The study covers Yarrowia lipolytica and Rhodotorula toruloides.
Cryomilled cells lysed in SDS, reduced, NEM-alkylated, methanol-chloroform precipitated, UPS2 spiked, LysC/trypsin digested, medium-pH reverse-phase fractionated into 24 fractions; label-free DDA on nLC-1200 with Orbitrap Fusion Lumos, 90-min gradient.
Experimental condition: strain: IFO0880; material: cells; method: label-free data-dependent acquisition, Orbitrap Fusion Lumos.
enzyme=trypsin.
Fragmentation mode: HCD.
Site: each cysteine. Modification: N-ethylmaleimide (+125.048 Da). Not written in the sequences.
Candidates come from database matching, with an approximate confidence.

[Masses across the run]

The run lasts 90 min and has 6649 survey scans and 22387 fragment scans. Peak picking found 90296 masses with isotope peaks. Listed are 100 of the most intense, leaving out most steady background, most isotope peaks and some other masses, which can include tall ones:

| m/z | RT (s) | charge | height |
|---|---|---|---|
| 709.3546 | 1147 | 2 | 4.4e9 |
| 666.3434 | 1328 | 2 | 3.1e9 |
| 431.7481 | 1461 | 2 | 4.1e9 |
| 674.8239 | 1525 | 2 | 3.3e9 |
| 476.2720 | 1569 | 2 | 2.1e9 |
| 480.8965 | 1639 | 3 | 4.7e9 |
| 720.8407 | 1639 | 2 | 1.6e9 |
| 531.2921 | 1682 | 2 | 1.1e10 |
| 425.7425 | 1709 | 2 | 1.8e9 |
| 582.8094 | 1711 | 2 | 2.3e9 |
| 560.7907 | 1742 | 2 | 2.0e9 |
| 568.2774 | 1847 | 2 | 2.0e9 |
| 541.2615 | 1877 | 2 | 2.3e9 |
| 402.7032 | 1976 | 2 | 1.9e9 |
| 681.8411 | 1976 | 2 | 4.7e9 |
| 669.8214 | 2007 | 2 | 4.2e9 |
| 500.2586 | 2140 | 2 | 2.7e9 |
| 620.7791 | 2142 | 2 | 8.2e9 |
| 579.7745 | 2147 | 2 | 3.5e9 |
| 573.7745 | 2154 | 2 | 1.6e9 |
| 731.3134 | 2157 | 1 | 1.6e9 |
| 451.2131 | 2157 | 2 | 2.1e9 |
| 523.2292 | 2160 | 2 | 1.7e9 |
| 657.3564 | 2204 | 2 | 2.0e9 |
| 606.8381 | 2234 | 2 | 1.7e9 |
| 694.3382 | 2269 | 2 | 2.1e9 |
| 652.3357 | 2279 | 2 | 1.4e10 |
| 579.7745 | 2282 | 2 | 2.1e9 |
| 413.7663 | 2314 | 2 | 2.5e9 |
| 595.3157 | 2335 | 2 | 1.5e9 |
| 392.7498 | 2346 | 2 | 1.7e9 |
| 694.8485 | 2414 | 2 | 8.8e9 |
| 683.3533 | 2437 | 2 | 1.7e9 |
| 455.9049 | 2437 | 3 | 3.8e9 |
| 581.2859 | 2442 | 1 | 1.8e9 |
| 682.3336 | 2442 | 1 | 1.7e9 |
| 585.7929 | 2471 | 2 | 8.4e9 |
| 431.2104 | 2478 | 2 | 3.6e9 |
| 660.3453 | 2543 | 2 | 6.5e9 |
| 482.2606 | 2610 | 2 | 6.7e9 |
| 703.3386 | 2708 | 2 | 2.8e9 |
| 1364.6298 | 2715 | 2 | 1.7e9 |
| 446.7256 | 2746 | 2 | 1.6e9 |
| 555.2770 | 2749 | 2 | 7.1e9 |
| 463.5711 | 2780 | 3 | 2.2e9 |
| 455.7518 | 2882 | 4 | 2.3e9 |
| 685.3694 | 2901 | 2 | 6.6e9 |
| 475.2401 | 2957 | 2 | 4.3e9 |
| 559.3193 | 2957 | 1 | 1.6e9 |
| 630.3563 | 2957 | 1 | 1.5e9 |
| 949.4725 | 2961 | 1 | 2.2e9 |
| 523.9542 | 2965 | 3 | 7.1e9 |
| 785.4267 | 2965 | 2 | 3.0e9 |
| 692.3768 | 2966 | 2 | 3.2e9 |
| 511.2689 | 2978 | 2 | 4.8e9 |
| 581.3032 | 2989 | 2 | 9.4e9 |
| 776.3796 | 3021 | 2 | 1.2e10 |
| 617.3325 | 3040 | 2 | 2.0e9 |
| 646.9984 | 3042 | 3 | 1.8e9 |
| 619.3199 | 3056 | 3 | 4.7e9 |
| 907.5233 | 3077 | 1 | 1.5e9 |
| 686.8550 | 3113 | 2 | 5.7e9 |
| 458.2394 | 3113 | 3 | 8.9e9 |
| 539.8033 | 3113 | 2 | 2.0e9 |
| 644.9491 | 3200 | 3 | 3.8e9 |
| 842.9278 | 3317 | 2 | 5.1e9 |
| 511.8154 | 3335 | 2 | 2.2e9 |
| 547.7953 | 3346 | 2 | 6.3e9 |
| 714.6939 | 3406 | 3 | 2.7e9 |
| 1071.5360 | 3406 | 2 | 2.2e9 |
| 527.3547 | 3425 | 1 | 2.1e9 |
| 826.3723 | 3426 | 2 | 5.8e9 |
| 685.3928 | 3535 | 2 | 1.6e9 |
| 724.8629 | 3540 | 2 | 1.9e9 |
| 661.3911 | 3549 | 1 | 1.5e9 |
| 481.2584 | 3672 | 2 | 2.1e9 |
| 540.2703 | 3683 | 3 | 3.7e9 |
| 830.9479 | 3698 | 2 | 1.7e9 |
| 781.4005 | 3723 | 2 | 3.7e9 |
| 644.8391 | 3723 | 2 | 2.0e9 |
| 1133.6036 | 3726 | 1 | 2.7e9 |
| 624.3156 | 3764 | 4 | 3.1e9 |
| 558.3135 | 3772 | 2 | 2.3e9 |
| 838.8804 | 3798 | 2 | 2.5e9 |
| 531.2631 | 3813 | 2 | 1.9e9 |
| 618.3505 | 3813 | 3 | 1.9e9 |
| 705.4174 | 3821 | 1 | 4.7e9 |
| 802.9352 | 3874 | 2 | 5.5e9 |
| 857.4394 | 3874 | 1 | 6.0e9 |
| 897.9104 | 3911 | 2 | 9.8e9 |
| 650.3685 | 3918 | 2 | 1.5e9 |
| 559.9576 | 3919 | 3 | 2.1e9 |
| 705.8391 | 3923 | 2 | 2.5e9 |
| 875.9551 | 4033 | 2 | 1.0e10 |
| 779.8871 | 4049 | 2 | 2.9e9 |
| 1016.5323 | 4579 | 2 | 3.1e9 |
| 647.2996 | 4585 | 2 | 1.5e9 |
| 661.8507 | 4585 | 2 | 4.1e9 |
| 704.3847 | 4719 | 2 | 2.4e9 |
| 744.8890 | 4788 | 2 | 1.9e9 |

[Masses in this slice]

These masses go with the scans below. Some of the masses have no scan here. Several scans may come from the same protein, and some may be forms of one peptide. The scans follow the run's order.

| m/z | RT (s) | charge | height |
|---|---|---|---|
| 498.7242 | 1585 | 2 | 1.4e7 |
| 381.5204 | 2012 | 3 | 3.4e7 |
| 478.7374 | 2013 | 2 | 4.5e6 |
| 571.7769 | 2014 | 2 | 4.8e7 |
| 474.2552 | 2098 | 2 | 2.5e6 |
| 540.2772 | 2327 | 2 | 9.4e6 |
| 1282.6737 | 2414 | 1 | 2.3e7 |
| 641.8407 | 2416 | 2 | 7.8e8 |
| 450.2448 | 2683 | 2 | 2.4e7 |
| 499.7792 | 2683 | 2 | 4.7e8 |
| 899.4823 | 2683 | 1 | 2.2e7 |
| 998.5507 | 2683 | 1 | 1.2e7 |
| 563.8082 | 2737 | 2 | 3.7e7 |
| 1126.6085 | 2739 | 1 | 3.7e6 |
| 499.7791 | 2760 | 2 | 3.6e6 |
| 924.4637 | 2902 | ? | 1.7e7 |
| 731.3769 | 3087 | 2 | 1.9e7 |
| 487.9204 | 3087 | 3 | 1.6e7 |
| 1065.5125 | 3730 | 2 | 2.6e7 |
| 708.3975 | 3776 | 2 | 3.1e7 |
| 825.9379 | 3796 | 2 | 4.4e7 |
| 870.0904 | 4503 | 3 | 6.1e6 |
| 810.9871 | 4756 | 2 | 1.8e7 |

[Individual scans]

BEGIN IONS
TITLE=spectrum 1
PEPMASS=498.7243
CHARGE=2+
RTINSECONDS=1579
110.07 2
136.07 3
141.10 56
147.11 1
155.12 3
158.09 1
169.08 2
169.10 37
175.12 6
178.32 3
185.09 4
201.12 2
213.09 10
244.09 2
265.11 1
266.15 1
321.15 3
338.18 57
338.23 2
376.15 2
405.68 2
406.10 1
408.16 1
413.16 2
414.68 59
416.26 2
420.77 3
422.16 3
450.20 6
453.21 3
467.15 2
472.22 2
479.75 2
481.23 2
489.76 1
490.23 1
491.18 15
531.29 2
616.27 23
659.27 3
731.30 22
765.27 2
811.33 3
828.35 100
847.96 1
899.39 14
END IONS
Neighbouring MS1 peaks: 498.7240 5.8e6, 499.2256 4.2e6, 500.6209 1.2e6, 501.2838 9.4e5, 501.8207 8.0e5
Assignments: 175.12 is y1 +R; 338.18 is y2 +Y; 453.21 is y3 +D; 616.27 is y4 +Y; 731.30 is y5 +D; 828.35 is y6 +P; 414.68 is y6^2+; 899.39 is y7 +A; 450.20 is y7^2+; 169.10 is b2 +PA; 266.15 is b3 +P; 659.27 is b6 +DYD; 158.09 is y1-17; 321.15 is y2-17; 811.33 is y6-17; 405.68 is y6-18^2+; 141.10 is a2; 185.09 is PD-28 internal; 213.09 is PD internal; 376.15 is PDY internal; 491.18 is PDYD internal; 136.07 is Imm-Y
Likeliest peptide: PAPDYDYR (secure)

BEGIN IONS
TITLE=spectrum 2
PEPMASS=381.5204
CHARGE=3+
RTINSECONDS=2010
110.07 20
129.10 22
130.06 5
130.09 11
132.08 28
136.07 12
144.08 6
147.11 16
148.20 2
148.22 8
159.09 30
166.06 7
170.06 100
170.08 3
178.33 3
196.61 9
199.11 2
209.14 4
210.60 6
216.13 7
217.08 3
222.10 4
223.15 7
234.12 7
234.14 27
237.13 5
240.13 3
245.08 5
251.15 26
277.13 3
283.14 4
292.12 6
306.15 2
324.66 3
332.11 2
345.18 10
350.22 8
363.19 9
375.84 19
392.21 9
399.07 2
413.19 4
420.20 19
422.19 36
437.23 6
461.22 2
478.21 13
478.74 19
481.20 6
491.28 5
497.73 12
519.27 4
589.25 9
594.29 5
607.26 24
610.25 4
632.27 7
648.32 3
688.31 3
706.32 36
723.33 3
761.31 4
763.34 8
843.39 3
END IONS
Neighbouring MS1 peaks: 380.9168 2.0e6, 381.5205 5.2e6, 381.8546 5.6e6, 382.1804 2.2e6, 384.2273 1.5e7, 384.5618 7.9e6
Assignments: 147.11 is y1 +K; 234.14 is y2 +S; 363.19 is y3 +E; 478.21 is y4 +D; 607.26 is y5 +E; 706.32 is y6 +V; 843.39 is y7 +H; 422.19 is y7^2+; 478.74 is y8^2+ +L; 437.23 is b3 +WLH; 129.10 is y1-18; 130.09 is y1-17; 216.13 is y2-18; 345.18 is y3-18; 589.25 is y5-18; 688.31 is y6-18; 413.19 is y7-18^2+; 375.84 is precursor-17^3+; 209.14 is HV-28 internal; 217.08 is ES internal; 223.15 is LH-28 internal; 237.13 is HV internal; 245.08 is ED internal; 251.15 is LH internal; 332.11 is DES internal; 350.22 is LHV internal; 481.20 is HVED internal; 110.07 is Imm-H; 159.09 is Imm-W
Likeliest peptide: WLHVEDESK (secure)

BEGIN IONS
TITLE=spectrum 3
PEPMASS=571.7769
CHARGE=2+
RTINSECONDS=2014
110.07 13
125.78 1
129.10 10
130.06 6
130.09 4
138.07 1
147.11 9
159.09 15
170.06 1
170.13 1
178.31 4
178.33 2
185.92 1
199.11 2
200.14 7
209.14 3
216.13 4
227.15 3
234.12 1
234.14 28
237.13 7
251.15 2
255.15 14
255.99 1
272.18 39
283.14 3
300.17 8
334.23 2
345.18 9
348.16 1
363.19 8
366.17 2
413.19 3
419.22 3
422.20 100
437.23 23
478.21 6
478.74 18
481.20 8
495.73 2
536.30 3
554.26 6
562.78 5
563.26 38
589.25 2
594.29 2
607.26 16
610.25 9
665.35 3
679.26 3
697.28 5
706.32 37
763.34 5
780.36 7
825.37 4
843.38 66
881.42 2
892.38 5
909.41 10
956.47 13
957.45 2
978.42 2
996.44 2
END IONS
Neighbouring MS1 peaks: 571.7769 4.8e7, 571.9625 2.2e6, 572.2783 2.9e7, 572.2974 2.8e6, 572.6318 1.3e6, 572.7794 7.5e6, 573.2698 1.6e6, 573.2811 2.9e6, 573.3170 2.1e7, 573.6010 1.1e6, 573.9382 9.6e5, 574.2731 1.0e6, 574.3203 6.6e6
The same neutral mass as scan 2, in a different charge state and at about the same time. Shared peaks include that scan's y2, y3, y4, y5, y6, y7, y7^2+ and y8^2+.
Assignments: 147.11 is y1 +K; 234.14 is y2 +S; 363.19 is y3 +E; 478.21 is y4 +D; 607.26 is y5 +E; 706.32 is y6 +V; 843.38 is y7 +H; 422.20 is y7^2+; 956.47 is y8 +L; 478.74 is y8^2+; 300.17 is b2 +WL; 437.23 is b3 +H; 536.30 is b4 +V; 780.36 is b6 +ED; 909.41 is b7 +E; 996.44 is b8 +S; 129.10 is y1-18; 130.09 is y1-17; 216.13 is y2-18; 345.18 is y3-18; 589.25 is y5-18; 825.37 is y7-18; 413.19 is y7-18^2+; 419.22 is b3-18; 272.18 is a2; 562.78 is precursor-18^2+; 563.26 is precursor-17^2+; 209.14 is HV-28 internal; 237.13 is HV internal; 251.15 is LH internal; 481.20 is HVED internal; 110.07 is Imm-H; 159.09 is Imm-W
Likeliest peptide: WLHVEDESK (secure)

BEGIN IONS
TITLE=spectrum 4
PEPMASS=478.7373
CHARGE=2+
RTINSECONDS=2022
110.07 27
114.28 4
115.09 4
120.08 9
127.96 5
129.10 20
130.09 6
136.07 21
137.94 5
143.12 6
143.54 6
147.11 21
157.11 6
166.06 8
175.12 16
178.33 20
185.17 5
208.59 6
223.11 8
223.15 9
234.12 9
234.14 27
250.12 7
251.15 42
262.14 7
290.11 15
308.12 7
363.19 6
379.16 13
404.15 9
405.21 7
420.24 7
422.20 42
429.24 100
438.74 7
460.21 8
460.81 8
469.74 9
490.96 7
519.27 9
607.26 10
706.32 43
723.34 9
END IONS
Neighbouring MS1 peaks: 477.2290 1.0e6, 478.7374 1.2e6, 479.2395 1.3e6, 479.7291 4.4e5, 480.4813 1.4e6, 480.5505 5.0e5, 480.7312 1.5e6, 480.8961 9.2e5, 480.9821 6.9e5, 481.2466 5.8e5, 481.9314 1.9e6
Against scan 3, the neutral mass is about 186.08 Da lighter. The two peak together, so the shorter may have broken off the longer in the ion source. Shared peaks include that scan's y1, y2, y3, y5, y6 and y7^2+. Moved by the same mass: scan 3's b3 to 251.15 (b2 here).
Assignments: 147.11 is y1 +K; 234.14 is y2 +S; 363.19 is y3 +E; 607.26 is y5 +ED; 706.32 is y6 +V; 422.20 is y7^2+ +H; 251.15 is b2 +LH; 129.10 is y1-18; 130.09 is y1-17; 223.15 is a2; 469.74 is precursor-18^2+; 110.07 is Imm-H
Likeliest peptide: LHVEDESK (secure)

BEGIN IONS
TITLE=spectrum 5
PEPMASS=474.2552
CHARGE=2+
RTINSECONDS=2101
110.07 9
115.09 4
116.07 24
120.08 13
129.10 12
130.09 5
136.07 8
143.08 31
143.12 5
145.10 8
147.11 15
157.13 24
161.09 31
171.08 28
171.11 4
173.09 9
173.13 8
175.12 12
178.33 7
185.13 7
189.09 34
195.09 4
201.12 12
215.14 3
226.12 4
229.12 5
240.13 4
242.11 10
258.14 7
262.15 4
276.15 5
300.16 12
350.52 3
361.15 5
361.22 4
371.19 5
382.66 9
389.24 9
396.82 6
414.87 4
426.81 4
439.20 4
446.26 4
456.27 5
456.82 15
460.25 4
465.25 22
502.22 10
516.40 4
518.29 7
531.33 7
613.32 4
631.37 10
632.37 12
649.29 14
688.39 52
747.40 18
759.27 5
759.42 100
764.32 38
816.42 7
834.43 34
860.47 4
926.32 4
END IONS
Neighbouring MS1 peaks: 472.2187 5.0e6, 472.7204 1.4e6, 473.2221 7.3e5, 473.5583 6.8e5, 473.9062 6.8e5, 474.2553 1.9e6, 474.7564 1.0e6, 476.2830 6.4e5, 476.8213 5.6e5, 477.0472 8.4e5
Assignments: 147.11 is y1 +K; 276.15 is y2 +E; 389.24 is y3 +L; 518.29 is y4 +E; 631.37 is y5 +L; 688.39 is y6 +G; 759.42 is y7 +A; 860.47 is y8 +T; 189.09 is b2 +ST; 129.10 is y1-18; 130.09 is y1-17; 258.14 is y2-18; 171.08 is b2-18; 242.11 is b3-18; 161.09 is a2; 465.25 is precursor-18^2+; 143.12 is GL-28 internal; 145.10 is TA-28 internal; 171.11 is GL internal; 173.09 is TA internal; 300.16 is GLE internal; 371.19 is AGLE internal
Likeliest peptide: STAGLELEK (secure)
Looks chimeric with: ISDTGLSVR, 2+, precursor 474.26. Ions: 175.12 is y1; 201.12 is b2; 361.22 is y3; 531.33 is y5; 632.37 is y6; 747.40 is y7; 834.43 is y8

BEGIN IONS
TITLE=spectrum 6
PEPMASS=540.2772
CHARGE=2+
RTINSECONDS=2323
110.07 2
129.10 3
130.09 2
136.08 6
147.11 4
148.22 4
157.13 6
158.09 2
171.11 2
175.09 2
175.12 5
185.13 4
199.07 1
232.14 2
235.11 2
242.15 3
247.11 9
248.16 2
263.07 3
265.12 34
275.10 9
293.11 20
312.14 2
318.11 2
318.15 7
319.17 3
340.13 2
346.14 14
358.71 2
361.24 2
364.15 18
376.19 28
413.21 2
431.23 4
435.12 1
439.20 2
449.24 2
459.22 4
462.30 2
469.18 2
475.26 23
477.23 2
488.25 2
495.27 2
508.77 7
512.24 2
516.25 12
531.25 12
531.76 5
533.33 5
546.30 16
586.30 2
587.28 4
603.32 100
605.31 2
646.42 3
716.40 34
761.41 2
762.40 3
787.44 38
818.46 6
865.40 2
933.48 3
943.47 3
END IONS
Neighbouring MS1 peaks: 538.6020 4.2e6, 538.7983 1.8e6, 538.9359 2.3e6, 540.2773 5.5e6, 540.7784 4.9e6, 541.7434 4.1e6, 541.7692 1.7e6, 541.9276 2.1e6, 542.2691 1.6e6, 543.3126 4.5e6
Assignments: 175.12 is y1 +R; 232.14 is y2 +G; 319.17 is y3 +S; 376.19 is y4 +G; 475.26 is y5 +V; 546.30 is y6 +A; 603.32 is y7 +G; 716.40 is y8 +L; 358.71 is y8^2+; 787.44 is y9 +A; 293.11 is b2 +EY; 364.15 is b3 +A; 477.23 is b4 +L; 158.09 is y1-17; 933.48 is y10-17; 275.10 is b2-18; 346.14 is b3-18; 459.22 is b4-18; 516.25 is b5-18; 587.28 is b6-18; 265.12 is a2; 449.24 is a4; 531.76 is precursor-17^2+; 157.13 is AL-28 internal; 171.11 is LG internal; 185.13 is AL internal; 235.11 is YA internal; 242.15 is ALG internal; 136.08 is Imm-Y
Likeliest peptide: EYALGAVGSGR (secure)

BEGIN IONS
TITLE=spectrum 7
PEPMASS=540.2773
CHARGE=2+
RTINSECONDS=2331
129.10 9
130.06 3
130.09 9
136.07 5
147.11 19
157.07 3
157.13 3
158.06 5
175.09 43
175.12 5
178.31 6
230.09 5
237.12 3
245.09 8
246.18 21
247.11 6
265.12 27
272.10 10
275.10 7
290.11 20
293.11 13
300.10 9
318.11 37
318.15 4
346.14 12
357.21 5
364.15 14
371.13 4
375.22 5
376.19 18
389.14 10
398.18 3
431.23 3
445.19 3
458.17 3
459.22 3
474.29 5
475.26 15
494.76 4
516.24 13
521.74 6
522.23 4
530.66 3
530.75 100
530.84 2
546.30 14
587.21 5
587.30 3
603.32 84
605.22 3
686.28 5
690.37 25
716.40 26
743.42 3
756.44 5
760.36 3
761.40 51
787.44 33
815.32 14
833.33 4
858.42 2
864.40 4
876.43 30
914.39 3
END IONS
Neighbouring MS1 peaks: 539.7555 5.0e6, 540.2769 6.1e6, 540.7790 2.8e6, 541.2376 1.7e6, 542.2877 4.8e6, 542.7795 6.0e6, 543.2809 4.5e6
The same precursor as scan 6 and at about the same time. Shared peaks include scan 6's b3, y1, y4, y5, y6, y7, y8 and y9.
Assignments: 175.12 is y1 +R; 376.19 is y4 +GSG; 475.26 is y5 +V; 546.30 is y6 +A; 603.32 is y7 +G; 716.40 is y8 +L; 787.44 is y9 +A; 293.11 is b2 +EY; 364.15 is b3 +A; 275.10 is b2-18; 346.14 is b3-18; 459.22 is b4-18; 516.24 is b5-18; 265.12 is a2; 136.07 is Imm-Y
Likeliest peptide: EYALGAVGSGR (secure)

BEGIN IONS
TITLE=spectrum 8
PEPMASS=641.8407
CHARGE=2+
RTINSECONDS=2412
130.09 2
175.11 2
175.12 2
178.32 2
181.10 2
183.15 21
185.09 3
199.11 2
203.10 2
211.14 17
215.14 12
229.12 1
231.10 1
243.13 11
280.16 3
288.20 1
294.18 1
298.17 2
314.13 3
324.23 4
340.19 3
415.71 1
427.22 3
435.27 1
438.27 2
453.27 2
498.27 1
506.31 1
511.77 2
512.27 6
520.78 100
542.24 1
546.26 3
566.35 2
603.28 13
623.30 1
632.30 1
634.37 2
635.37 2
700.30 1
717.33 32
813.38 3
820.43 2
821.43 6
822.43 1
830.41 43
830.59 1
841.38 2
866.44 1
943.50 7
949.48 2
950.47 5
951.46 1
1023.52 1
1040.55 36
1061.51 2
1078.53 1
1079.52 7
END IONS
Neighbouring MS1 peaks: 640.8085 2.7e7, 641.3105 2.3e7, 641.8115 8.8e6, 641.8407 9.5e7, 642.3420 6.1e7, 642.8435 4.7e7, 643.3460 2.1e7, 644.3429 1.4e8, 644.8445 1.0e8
Assignments: 175.12 is y1 +R; 546.26 is y5; 603.28 is y6 +G; 717.33 is y7 +N; 830.41 is y8 +I; 415.71 is y8^2+; 943.50 is y9 +I; 1040.55 is y10 +P; 520.78 is y10^2+; 243.13 is b2 +LE; 340.19 is b3 +P; 453.27 is b4 +I; 566.35 is b5 +I; 700.30 is y7-17; 813.38 is y8-17; 1023.52 is y10-17; 511.77 is y10-18^2+; 512.27 is y10-17^2+; 215.14 is a2; 183.15 is PI-28 internal; 211.14 is PI internal; 324.23 is PII internal; 438.27 is PIIN internal
Likeliest peptide: LEPIINGGGQER (secure)
Looks chimeric with: TTEEGEQAFLR, 2+, precursor 640.81. Ions: 203.10 is b2; 288.20 is y2; 506.31 is y4; 634.37 is y5; 820.43 is y7; 949.48 is y8

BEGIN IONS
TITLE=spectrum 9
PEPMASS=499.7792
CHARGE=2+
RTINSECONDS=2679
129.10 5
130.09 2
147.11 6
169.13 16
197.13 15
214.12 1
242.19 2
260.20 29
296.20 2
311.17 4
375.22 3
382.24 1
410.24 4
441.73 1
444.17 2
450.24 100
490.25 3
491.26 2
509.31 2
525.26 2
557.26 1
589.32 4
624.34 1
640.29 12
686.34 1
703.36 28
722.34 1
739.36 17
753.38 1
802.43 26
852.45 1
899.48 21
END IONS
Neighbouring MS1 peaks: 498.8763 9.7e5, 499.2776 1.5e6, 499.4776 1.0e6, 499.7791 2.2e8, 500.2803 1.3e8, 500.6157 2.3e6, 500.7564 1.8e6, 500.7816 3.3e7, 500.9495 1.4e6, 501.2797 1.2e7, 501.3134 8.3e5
Assignments: 147.11 is y1 +K; 260.20 is y2 +L; 375.22 is y3 +D; 490.25 is y4 +D; 589.32 is y5 +V; 703.36 is y6 +N; 802.43 is y7 +V; 899.48 is y8 +P; 450.24 is y8^2+; 197.13 is b2 +VP; 296.20 is b3 +V; 410.24 is b4 +N; 509.31 is b5 +V; 624.34 is b6 +D; 739.36 is b7 +D; 852.45 is b8 +L; 129.10 is y1-18; 130.09 is y1-17; 242.19 is y2-18; 686.34 is y6-17; 441.73 is y8-17^2+; 722.34 is b7-17; 169.13 is a2; 382.24 is a4; 491.26 is precursor-17^2+; 214.12 is VN internal; 311.17 is PVN internal; 444.17 is NVDD internal; 525.26 is PVNVD internal; 640.29 is PVNVDD internal
Likeliest peptide: VPVNVDDLK (secure)

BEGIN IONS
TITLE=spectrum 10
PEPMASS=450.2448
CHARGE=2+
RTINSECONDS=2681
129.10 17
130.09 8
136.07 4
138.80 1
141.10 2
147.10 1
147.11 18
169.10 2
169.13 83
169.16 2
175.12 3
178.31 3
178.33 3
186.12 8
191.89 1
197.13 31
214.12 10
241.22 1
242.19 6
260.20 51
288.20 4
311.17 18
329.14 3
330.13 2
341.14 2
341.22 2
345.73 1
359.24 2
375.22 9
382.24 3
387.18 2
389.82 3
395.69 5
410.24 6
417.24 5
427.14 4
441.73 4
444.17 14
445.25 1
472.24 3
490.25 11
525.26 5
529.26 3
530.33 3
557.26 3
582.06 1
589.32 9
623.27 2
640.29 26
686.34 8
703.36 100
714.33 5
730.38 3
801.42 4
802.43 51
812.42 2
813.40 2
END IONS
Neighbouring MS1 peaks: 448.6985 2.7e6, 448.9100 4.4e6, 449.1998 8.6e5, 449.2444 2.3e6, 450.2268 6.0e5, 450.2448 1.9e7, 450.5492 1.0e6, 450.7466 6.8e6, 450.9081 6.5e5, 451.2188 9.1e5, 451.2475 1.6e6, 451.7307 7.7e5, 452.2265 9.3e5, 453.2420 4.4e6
Compared with scan 9, the neutral mass is about 99.07 Da lighter. The two peak together, so the shorter may have broken off the longer in the ion source. The peaks in common include scan 9's y1, y2, y3, y4, y5, y6 and y7. Shifted by that mass: scan 9's b3 to 197.13 (b2 here), b4 to 311.17 (b3 here), b5 to 410.24 (b4 here), b6 to 525.26 (b5 here), b7 to 640.29 (b6 here).
Assignments: 147.11 is y1 +K; 260.20 is y2 +L; 375.22 is y3 +D; 490.25 is y4 +D; 589.32 is y5 +V; 703.36 is y6 +N; 802.43 is y7 +V; 197.13 is b2 +PV; 311.17 is b3 +N; 410.24 is b4 +V; 525.26 is b5 +D; 640.29 is b6 +D; 129.10 is y1-18; 130.09 is y1-17; 242.19 is y2-18; 472.24 is y4-18; 686.34 is y6-17; 623.27 is b6-17; 169.13 is a2; 382.24 is a4; 441.73 is precursor-17^2+; 186.12 is VN-28 internal; 214.12 is VN internal; 329.14 is NVD internal; 330.13 is VDD internal; 444.17 is NVDD internal
Likeliest peptide: PVNVDDLK (secure)

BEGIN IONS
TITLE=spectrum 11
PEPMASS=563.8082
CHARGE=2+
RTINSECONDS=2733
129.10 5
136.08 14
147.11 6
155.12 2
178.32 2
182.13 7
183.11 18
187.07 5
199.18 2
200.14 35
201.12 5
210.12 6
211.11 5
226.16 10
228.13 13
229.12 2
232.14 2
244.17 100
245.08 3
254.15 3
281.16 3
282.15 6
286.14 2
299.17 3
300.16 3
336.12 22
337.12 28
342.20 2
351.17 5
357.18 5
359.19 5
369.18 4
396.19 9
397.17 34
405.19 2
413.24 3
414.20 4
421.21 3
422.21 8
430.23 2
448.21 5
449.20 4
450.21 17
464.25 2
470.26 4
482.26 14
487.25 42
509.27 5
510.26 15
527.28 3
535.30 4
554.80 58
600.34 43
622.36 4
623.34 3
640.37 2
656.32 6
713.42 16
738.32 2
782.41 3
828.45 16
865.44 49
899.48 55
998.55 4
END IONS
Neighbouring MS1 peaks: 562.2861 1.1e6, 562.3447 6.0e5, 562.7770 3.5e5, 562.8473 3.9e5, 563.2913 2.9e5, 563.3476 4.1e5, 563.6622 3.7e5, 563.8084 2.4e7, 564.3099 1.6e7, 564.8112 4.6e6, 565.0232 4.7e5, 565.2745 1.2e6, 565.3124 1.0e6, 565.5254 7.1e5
Assignments: 147.11 is y1 +K; 244.17 is y2 +P; 359.19 is y3 +D; 430.23 is y4 +A; 487.25 is y5 +G; 600.34 is y6 +I; 713.42 is y7 +I; 828.45 is y8 +D; 899.48 is y9 +A; 998.55 is y10 +V; 228.13 is b2 +QV; 299.17 is b3 +A; 414.20 is b4 +D; 527.28 is b5 +I; 640.37 is b6 +I; 129.10 is y1-18; 226.16 is y2-18; 210.12 is b2-18; 211.11 is b2-17; 281.16 is b3-18; 282.15 is b3-17; 396.19 is b4-18; 397.17 is b4-17; 509.27 is b5-18; 510.26 is b5-17; 622.36 is b6-18; 623.34 is b6-17; 865.44 is b9-18; 200.14 is a2; 554.80 is precursor-18^2+; 187.07 is AD internal; 201.12 is DI-28 internal; 229.12 is DI internal; 286.14 is VAD internal; 300.16 is ADI internal; 342.20 is DII internal; 357.18 is IGAD internal; 413.24 is ADII internal
Likeliest peptide: QVADIIGADPK (secure)

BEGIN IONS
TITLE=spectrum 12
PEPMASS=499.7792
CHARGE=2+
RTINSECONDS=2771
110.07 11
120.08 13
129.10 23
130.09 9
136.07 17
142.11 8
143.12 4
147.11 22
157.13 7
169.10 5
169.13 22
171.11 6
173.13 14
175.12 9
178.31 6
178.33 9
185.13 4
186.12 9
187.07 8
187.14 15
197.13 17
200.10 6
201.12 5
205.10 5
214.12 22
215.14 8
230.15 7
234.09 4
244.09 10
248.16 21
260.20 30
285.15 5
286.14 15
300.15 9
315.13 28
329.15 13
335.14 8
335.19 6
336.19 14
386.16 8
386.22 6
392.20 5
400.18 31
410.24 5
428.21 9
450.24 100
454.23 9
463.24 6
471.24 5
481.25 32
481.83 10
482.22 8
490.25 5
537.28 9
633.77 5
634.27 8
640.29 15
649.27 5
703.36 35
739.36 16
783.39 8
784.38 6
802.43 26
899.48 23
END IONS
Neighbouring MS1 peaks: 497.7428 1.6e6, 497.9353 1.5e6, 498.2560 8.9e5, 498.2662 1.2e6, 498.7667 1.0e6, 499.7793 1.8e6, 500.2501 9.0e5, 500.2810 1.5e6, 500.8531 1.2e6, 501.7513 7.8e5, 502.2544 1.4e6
The same precursor as scan 9, but 2 min later. The peaks in common include scan 9's b7, y1, y2, y4, y6, y7, y8 and y8^2+.
Assignments: 147.11 is y1 +K; 260.20 is y2 +L; 490.25 is y4 +DD; 703.36 is y6 +NV; 802.43 is y7 +V; 899.48 is y8 +P; 450.24 is y8^2+; 197.13 is b2 +VP; 410.24 is b4 +VN; 739.36 is b7 +VDD; 129.10 is y1-18; 130.09 is y1-17; 169.13 is a2; 329.15 is NVD internal; 428.21 is VNVD internal; 640.29 is PVNVDD internal
Likeliest peptide: VPVNVDDLK (secure)

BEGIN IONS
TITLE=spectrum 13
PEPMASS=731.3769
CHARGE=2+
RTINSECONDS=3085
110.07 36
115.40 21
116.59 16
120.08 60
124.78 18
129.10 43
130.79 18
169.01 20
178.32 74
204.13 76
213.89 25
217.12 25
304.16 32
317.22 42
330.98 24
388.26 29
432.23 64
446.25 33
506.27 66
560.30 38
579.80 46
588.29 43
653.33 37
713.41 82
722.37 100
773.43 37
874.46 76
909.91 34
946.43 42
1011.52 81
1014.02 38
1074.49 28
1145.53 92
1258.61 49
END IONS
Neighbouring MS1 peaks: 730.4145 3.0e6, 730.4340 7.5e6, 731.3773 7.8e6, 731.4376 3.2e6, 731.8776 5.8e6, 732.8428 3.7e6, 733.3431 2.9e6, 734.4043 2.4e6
Assignments: 204.13 is y2 +GK; 317.22 is y3 +I; 388.26 is y4 +A; 773.43 is y8; 874.46 is y9 +T; 1011.52 is y10 +H; 506.27 is y10^2+; 579.80 is y11^2+ +F; 653.33 is y12^2+ +F; 304.16 is b3 +GVF; 588.29 is b5 +FH; 946.43 is b9; 1074.49 is b10 +Q; 1145.53 is b11 +A; 1258.61 is b12 +I; 129.10 is a2; 722.37 is precursor-18^2+; 110.07 is Imm-H; 120.08 is Imm-F
Likeliest peptide: GVFFHTDAAQAIGK (secure)

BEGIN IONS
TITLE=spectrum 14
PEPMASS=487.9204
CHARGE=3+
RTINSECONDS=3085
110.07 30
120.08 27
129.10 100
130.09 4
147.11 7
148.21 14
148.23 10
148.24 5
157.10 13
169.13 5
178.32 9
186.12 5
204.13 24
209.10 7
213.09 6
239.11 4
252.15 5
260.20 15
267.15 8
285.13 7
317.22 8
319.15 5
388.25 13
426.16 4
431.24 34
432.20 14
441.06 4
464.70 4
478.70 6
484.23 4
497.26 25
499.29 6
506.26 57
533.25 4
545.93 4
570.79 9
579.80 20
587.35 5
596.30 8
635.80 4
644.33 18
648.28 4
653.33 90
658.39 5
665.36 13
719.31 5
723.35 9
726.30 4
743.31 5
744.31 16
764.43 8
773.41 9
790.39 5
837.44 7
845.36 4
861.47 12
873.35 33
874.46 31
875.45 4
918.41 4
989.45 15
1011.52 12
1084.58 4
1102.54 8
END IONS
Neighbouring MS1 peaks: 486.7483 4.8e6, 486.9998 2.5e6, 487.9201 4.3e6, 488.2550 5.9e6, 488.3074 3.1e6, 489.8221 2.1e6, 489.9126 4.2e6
Same neutral mass as scan 13, in a different charge state and at about the same time. Recurring here: that scan's y3, y4, y8, y9, y10, y10^2+, y11^2+ and y12^2+.
Assignments: 147.11 is y1 +K; 204.13 is y2 +G; 317.22 is y3 +I; 388.25 is y4 +A; 587.35 is y6 +AQ; 658.39 is y7 +A; 773.41 is y8 +D; 874.46 is y9 +T; 1011.52 is y10 +H; 506.26 is y10^2+; 579.80 is y11^2+ +F; 653.33 is y12^2+ +F; 157.10 is b2 +GV; 130.09 is y1-17; 186.12 is y2-18; 499.29 is y5-17; 497.26 is y10-18^2+; 570.79 is y11-18^2+; 644.33 is y12-18^2+; 129.10 is a2; 239.11 is HT internal; 285.13 is FH internal; 432.20 is FFH internal; 533.25 is FFHT internal; 110.07 is Imm-H; 120.08 is Imm-F
Likeliest peptide: GVFFHTDAAQAIGK (secure)

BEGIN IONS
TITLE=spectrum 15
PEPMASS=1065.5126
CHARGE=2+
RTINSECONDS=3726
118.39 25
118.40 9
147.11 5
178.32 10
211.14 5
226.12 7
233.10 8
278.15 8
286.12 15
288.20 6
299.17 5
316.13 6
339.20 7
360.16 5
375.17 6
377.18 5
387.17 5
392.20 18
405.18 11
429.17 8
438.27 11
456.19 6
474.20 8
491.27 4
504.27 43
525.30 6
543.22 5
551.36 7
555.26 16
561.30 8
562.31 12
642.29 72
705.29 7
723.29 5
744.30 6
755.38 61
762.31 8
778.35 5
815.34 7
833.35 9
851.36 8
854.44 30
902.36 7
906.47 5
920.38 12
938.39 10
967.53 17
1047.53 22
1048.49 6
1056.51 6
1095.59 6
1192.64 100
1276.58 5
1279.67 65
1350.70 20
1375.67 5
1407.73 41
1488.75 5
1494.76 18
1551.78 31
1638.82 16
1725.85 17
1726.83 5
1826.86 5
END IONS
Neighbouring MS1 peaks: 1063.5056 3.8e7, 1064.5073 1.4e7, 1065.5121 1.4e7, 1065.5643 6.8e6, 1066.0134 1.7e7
Assignments: 147.11 is y1 +K; 278.15 is y2 +M; 392.20 is y3 +N; 555.26 is y4 +Y; 642.29 is y5 +S; 755.38 is y6 +I; 854.44 is y7 +V; 967.53 is y8 +L; 1095.59 is y9 +Q; 1192.64 is y10 +P; 1279.67 is y11 +S; 1350.70 is y12 +A; 1407.73 is y13 +G; 1494.76 is y14 +S; 1551.78 is y15 +G; 1638.82 is y16 +S; 1725.85 is y17 +S; 405.18 is b4; 723.29 is b8; 851.36 is b10 +GA; 938.39 is b11 +S; 1276.58 is b14 +PQL; 1488.75 is b16 +VI; 375.17 is y3-17; 286.12 is b3-18; 387.17 is b4-18; 474.20 is b5-18; 705.29 is b8-18; 762.31 is b9-18; 833.35 is b10-18; 920.38 is b11-18; 1056.51 is precursor-18^2+; 226.12 is PQ internal; 233.10 is TM internal; 339.20 is PQL internal; 438.27 is PQLV internal; 551.36 is PQLVI internal
Likeliest peptide: ATMTSSGSGASPQLVISYNMK (secure)

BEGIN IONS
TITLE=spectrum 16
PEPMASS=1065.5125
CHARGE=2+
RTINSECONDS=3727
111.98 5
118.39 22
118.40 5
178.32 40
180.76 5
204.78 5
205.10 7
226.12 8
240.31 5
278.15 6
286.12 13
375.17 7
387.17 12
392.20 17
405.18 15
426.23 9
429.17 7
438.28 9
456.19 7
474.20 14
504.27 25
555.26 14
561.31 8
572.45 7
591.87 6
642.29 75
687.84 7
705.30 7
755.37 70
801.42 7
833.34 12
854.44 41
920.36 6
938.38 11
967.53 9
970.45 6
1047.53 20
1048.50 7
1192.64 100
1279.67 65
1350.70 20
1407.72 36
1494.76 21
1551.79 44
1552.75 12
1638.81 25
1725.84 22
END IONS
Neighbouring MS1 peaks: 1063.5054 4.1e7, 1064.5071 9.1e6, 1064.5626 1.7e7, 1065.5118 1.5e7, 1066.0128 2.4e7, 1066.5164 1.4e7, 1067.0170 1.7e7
Same precursor as scan 15 and at about the same time. Shared peaks include that scan's y10, y11, y12, y13, y14, y15, y16 and y17.
Assignments: 278.15 is y2 +MK; 392.20 is y3 +N; 555.26 is y4 +Y; 642.29 is y5 +S; 755.37 is y6 +I; 854.44 is y7 +V; 967.53 is y8 +L; 1192.64 is y10 +PQ; 1279.67 is y11 +S; 1350.70 is y12 +A; 1407.72 is y13 +G; 1494.76 is y14 +S; 1551.79 is y15 +G; 1638.81 is y16 +S; 1725.84 is y17 +S; 405.18 is b4; 938.38 is b11; 375.17 is y3-17; 286.12 is b3-18; 387.17 is b4-18; 474.20 is b5-18; 833.34 is b10-18; 226.12 is PQ internal
Likeliest peptide: ATMTSSGSGASPQLVISYNMK (secure)

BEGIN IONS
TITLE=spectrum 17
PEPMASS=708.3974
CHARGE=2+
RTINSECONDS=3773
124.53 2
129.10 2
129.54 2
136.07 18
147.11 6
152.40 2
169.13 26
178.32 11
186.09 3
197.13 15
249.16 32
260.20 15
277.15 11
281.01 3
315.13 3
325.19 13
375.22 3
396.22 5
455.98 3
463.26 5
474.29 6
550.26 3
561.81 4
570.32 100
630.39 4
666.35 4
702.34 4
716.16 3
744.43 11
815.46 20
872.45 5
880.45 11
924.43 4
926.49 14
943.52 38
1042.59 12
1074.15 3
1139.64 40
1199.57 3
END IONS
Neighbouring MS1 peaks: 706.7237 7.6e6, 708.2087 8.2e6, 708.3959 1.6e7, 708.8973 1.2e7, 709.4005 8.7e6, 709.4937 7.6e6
Assignments: 147.11 is y1 +K; 260.20 is y2 +L; 375.22 is y3 +D; 474.29 is y4 +V; 630.39 is y6 +GV; 744.43 is y7 +N; 815.46 is y8 +A; 943.52 is y9 +Q; 1042.59 is y10 +V; 1139.64 is y11 +P; 570.32 is y11^2+; 277.15 is b2 +YL; 129.10 is y1-18; 926.49 is y9-17; 463.26 is y9-18^2+; 561.81 is y11-17^2+; 249.16 is a2; 169.13 is PV-28 internal; 186.09 is AN internal; 197.13 is PV internal; 325.19 is PVQ internal; 396.22 is PVQA internal; 136.07 is Imm-Y
Likeliest peptide: YLPVQANGVVDLK (secure)

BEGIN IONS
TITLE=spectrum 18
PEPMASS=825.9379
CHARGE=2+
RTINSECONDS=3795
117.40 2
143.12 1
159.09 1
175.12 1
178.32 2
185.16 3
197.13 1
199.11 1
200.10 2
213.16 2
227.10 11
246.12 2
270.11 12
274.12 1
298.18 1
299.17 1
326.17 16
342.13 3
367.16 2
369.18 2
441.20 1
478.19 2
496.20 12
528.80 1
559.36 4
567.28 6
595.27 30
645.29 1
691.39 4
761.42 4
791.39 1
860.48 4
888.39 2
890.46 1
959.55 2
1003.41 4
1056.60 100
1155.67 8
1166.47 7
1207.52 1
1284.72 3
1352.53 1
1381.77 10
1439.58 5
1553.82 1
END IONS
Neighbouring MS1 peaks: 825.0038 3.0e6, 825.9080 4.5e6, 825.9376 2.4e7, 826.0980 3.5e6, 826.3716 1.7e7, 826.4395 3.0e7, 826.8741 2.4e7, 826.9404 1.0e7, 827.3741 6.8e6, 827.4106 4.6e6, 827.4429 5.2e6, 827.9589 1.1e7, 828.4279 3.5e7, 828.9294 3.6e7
Assignments: 175.12 is y1 +R; 559.36 is y5; 761.42 is y7 +SD; 860.48 is y8 +V; 959.55 is y9 +V; 1056.60 is y10 +P; 528.80 is y10^2+; 1155.67 is y11 +V; 1284.72 is y12 +E; 1381.77 is y13 +P; 691.39 is y13^2+; 1553.82 is y15 +GD; 270.11 is b3 +PGD; 367.16 is b4 +P; 496.20 is b5 +E; 595.27 is b6 +V; 791.39 is b8 +PV; 890.46 is b9 +V; 478.19 is b5-18; 567.28 is a6; 185.16 is VI-28 internal; 197.13 is VP internal; 199.11 is PE-28 internal; 213.16 is VI internal; 227.10 is PE internal; 326.17 is PEV internal; 342.13 is DPE internal; 441.20 is DPEV internal
Likeliest peptide: PGDPEVPVVSDTVIAR (secure)

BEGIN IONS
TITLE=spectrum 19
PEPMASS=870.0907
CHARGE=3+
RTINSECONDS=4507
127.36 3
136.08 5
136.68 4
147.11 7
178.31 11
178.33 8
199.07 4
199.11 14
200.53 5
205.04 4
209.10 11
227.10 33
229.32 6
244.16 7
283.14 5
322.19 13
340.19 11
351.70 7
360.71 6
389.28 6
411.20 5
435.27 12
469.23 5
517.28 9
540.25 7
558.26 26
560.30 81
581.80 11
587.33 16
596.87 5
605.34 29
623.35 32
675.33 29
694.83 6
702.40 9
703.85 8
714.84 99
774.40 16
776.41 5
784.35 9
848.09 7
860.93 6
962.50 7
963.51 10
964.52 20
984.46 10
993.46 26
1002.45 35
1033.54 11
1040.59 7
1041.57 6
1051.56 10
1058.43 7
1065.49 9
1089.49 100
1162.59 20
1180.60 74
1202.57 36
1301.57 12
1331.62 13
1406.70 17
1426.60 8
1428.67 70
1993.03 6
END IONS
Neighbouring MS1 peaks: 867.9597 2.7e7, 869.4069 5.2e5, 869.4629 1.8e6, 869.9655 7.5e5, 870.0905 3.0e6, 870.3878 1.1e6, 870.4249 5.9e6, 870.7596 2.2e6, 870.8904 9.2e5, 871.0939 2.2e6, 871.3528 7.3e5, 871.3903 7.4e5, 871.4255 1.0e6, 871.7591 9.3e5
Assignments: 147.11 is y1 +K; 560.30 is y5; 675.33 is y6 +D; 774.40 is y7 +V; 1002.45 is y8 +C; 1089.49 is y9 +S; 1202.57 is y10 +I; 1331.62 is y11 +E; 1428.67 is y12 +P; 714.84 is y12^2+; 993.46 is y17^2+; 209.10 is b2 +AH; 322.19 is b3 +L; 435.27 is b4 +L; 623.35 is b6 +ST; 360.71 is b7^2+ +P; 964.52 is b9 +PF; 1051.56 is b10 +S; 1180.60 is b11 +E; 1406.70 is b13 +PE; 703.85 is b13^2+; 605.34 is b6-18; 702.40 is b7-18; 351.70 is b7-18^2+; 1033.54 is b10-18; 517.28 is b10-18^2+; 1162.59 is b11-18; 581.80 is b11-18^2+; 199.11 is TP internal; 227.10 is EP internal; 340.19 is PEI internal; 558.26 is PPFSE internal
Likeliest peptide: AHLLSTPPFSEPEISCVDPSTQK (secure)

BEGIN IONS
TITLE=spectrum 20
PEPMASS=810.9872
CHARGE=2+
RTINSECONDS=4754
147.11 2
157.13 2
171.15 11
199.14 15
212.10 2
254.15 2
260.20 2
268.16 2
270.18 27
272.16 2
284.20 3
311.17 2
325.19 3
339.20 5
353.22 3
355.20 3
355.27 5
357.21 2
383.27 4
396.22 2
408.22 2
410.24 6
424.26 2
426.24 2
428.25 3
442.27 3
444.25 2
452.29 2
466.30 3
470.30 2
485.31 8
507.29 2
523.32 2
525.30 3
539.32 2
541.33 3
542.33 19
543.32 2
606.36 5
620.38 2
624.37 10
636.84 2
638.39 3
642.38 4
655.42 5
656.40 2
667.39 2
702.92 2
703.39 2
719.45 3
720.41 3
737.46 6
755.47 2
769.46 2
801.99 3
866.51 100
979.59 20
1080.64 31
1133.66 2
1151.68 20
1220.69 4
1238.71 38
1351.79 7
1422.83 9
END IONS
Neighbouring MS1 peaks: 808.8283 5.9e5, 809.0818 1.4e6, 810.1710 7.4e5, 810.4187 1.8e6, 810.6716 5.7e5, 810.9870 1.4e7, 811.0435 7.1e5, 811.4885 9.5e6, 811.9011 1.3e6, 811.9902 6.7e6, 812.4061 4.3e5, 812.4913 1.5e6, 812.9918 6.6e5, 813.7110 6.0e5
Assignments: 147.11 is y1 +K; 260.20 is y2 +L; 485.31 is y5 +PGA; 542.33 is y6 +G; 655.42 is y7 +I; 769.46 is y8 +N; 866.51 is y9 +P; 979.59 is y10 +L; 1080.64 is y11 +T; 1151.68 is y12 +A; 1238.71 is y13 +S; 1351.79 is y14 +L; 1422.83 is y15 +A; 199.14 is b2 +VV; 270.18 is b3 +A; 383.27 is b4 +L; 470.30 is b5 +S; 541.33 is b6 +A; 642.38 is b7 +T; 755.47 is b8 +L; 525.30 is y6-17; 638.39 is y7-17; 1133.66 is y12-18; 1220.69 is y13-18; 667.39 is y14-18^2+; 702.92 is y15-18^2+; 452.29 is b5-18; 523.32 is b6-18; 624.37 is b7-18; 737.46 is b8-18; 171.15 is a2; 355.27 is a4; 801.99 is precursor-18^2+; 212.10 is PN internal; 254.15 is ALS-18 internal; 268.16 is IGP internal; 272.16 is ALS internal; 284.20 is VAL internal; 325.19 is LPN internal; 339.20 is PGAL internal; 426.24 is TLPN internal
Likeliest peptide: VVALSATLPNIGPGALK (secure)

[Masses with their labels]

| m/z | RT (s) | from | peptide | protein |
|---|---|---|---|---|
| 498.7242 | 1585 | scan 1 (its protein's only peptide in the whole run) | PAPDYDYR | RHTO0S02e04720g1_1 (A0A061AGC9) (rests on one peptide) |
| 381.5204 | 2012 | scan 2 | WLHVEDESK | Alpha N-terminal protein methyltransferase 1 (A0A0K3CDR4) |
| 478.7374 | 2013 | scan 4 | LHVEDESK | Alpha N-terminal protein methyltransferase 1 (A0A0K3CDR4) |
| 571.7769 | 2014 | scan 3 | WLHVEDESK | Alpha N-terminal protein methyltransferase 1 (A0A0K3CDR4) |
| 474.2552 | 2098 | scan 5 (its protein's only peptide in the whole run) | STAGLELEK | Uncharacterized protein (A0A0K3CR62) (rests on one peptide) |
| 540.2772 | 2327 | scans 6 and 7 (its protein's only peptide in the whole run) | EYALGAVGSGR | BY PROTMAP: gi|472585155|gb|EMS22721.1| PSP1 family protein [Rhodosporidium toruloides NP11] gi|647400079|emb|CDR45184.1| RHTO0S10e06326g1_1 [Rhodosporidium toruloides] (A0A0K3CEL0) (rests on one peptide) |
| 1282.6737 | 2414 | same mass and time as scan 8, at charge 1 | LEPIINGGGQER | cysteine desulfurase (A0A0K3CHA4) |
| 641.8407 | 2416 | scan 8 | LEPIINGGGQER | cysteine desulfurase (A0A0K3CHA4) |
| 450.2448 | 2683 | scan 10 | PVNVDDLK | cysteine desulfurase (A0A0K3CHA4) |
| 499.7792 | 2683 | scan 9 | VPVNVDDLK | cysteine desulfurase (A0A0K3CHA4) |
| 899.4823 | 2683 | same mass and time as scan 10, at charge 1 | PVNVDDLK | cysteine desulfurase (A0A0K3CHA4) |
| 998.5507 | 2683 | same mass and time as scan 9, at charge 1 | VPVNVDDLK | cysteine desulfurase (A0A0K3CHA4) |
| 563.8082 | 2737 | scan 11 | QVADIIGADPK | cysteine desulfurase (A0A0K3CHA4) |
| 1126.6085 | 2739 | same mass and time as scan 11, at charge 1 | QVADIIGADPK | cysteine desulfurase (A0A0K3CHA4) |
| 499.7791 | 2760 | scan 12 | VPVNVDDLK | cysteine desulfurase (A0A0K3CHA4) |
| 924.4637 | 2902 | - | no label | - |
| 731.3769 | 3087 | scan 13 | GVFFHTDAAQAIGK | cysteine desulfurase (A0A0K3CHA4) |
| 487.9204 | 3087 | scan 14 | GVFFHTDAAQAIGK | cysteine desulfurase (A0A0K3CHA4) |
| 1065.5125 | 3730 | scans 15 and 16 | ATMTSSGSGASPQLVISYNMK | BY PROTMAP: gi|472584771|gb|EMS22346.1| protein transport protein SEC24 [Rhodosporidium toruloides NP11] gi|647401094|emb|CDR47063.1| RHTO0S13e05512g1_1 [Rhodosporidium toruloides] (A0A0K3CRF7) |
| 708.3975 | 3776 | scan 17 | YLPVQANGVVDLK | cysteine desulfurase (A0A0K3CHA4) |
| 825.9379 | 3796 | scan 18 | PGDPEVPVVSDTVIAR | BY PROTMAP: gi|472584771|gb|EMS22346.1| protein transport protein SEC24 [Rhodosporidium toruloides NP11] gi|647401094|emb|CDR47063.1| RHTO0S13e05512g1_1 [Rhodosporidium toruloides] (A0A0K3CRF7) |
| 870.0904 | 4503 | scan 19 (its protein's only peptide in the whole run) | AHLLSTPPFSEPEISCVDPSTQK | Ribosomal RNA-processing protein 40 (A0A0K3C933) (rests on one peptide) |
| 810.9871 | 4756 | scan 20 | VVALSATLPNIGPGALK | BY PROTMAP: gi|472584771|gb|EMS22346.1| protein transport protein SEC24 [Rhodosporidium toruloides NP11] gi|647401094|emb|CDR47063.1| RHTO0S13e05512g1_1 [Rhodosporidium toruloides] (A0A0K3CRF7) |

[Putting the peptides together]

- Scans 2, 3 and 4: 2 peptides of Alpha N-terminal protein methyltransferase 1 (FGENESH: predicted gene_7.110, A0A0K3CDR4). These scans cover residues 125-133 of its 304 residues.
- Scans 8, 9, 10, 11, 12, 13, 14 and 17: 6 peptides of cysteine desulfurase (FGENESH: predicted gene_4.213, A0A0K3CHA4). These scans cover residues 176-186, 242-254, 294-316 and 346-357 of its 524 residues.
- Scans 15, 16, 18 and 20: 3 peptides of BY PROTMAP: gi|472584771|gb|EMS22346.1| protein transport protein SEC24 [Rhodosporidium toruloides NP11] gi|647401094|emb|CDR47063.1| RHTO0S13e05512g1_1 [Rhodosporidium toruloides] (FGENESH: predicted gene_18.115, A0A0K3CRF7). These scans cover residues 366-381, 587-603 and 832-852 of its 1054 residues.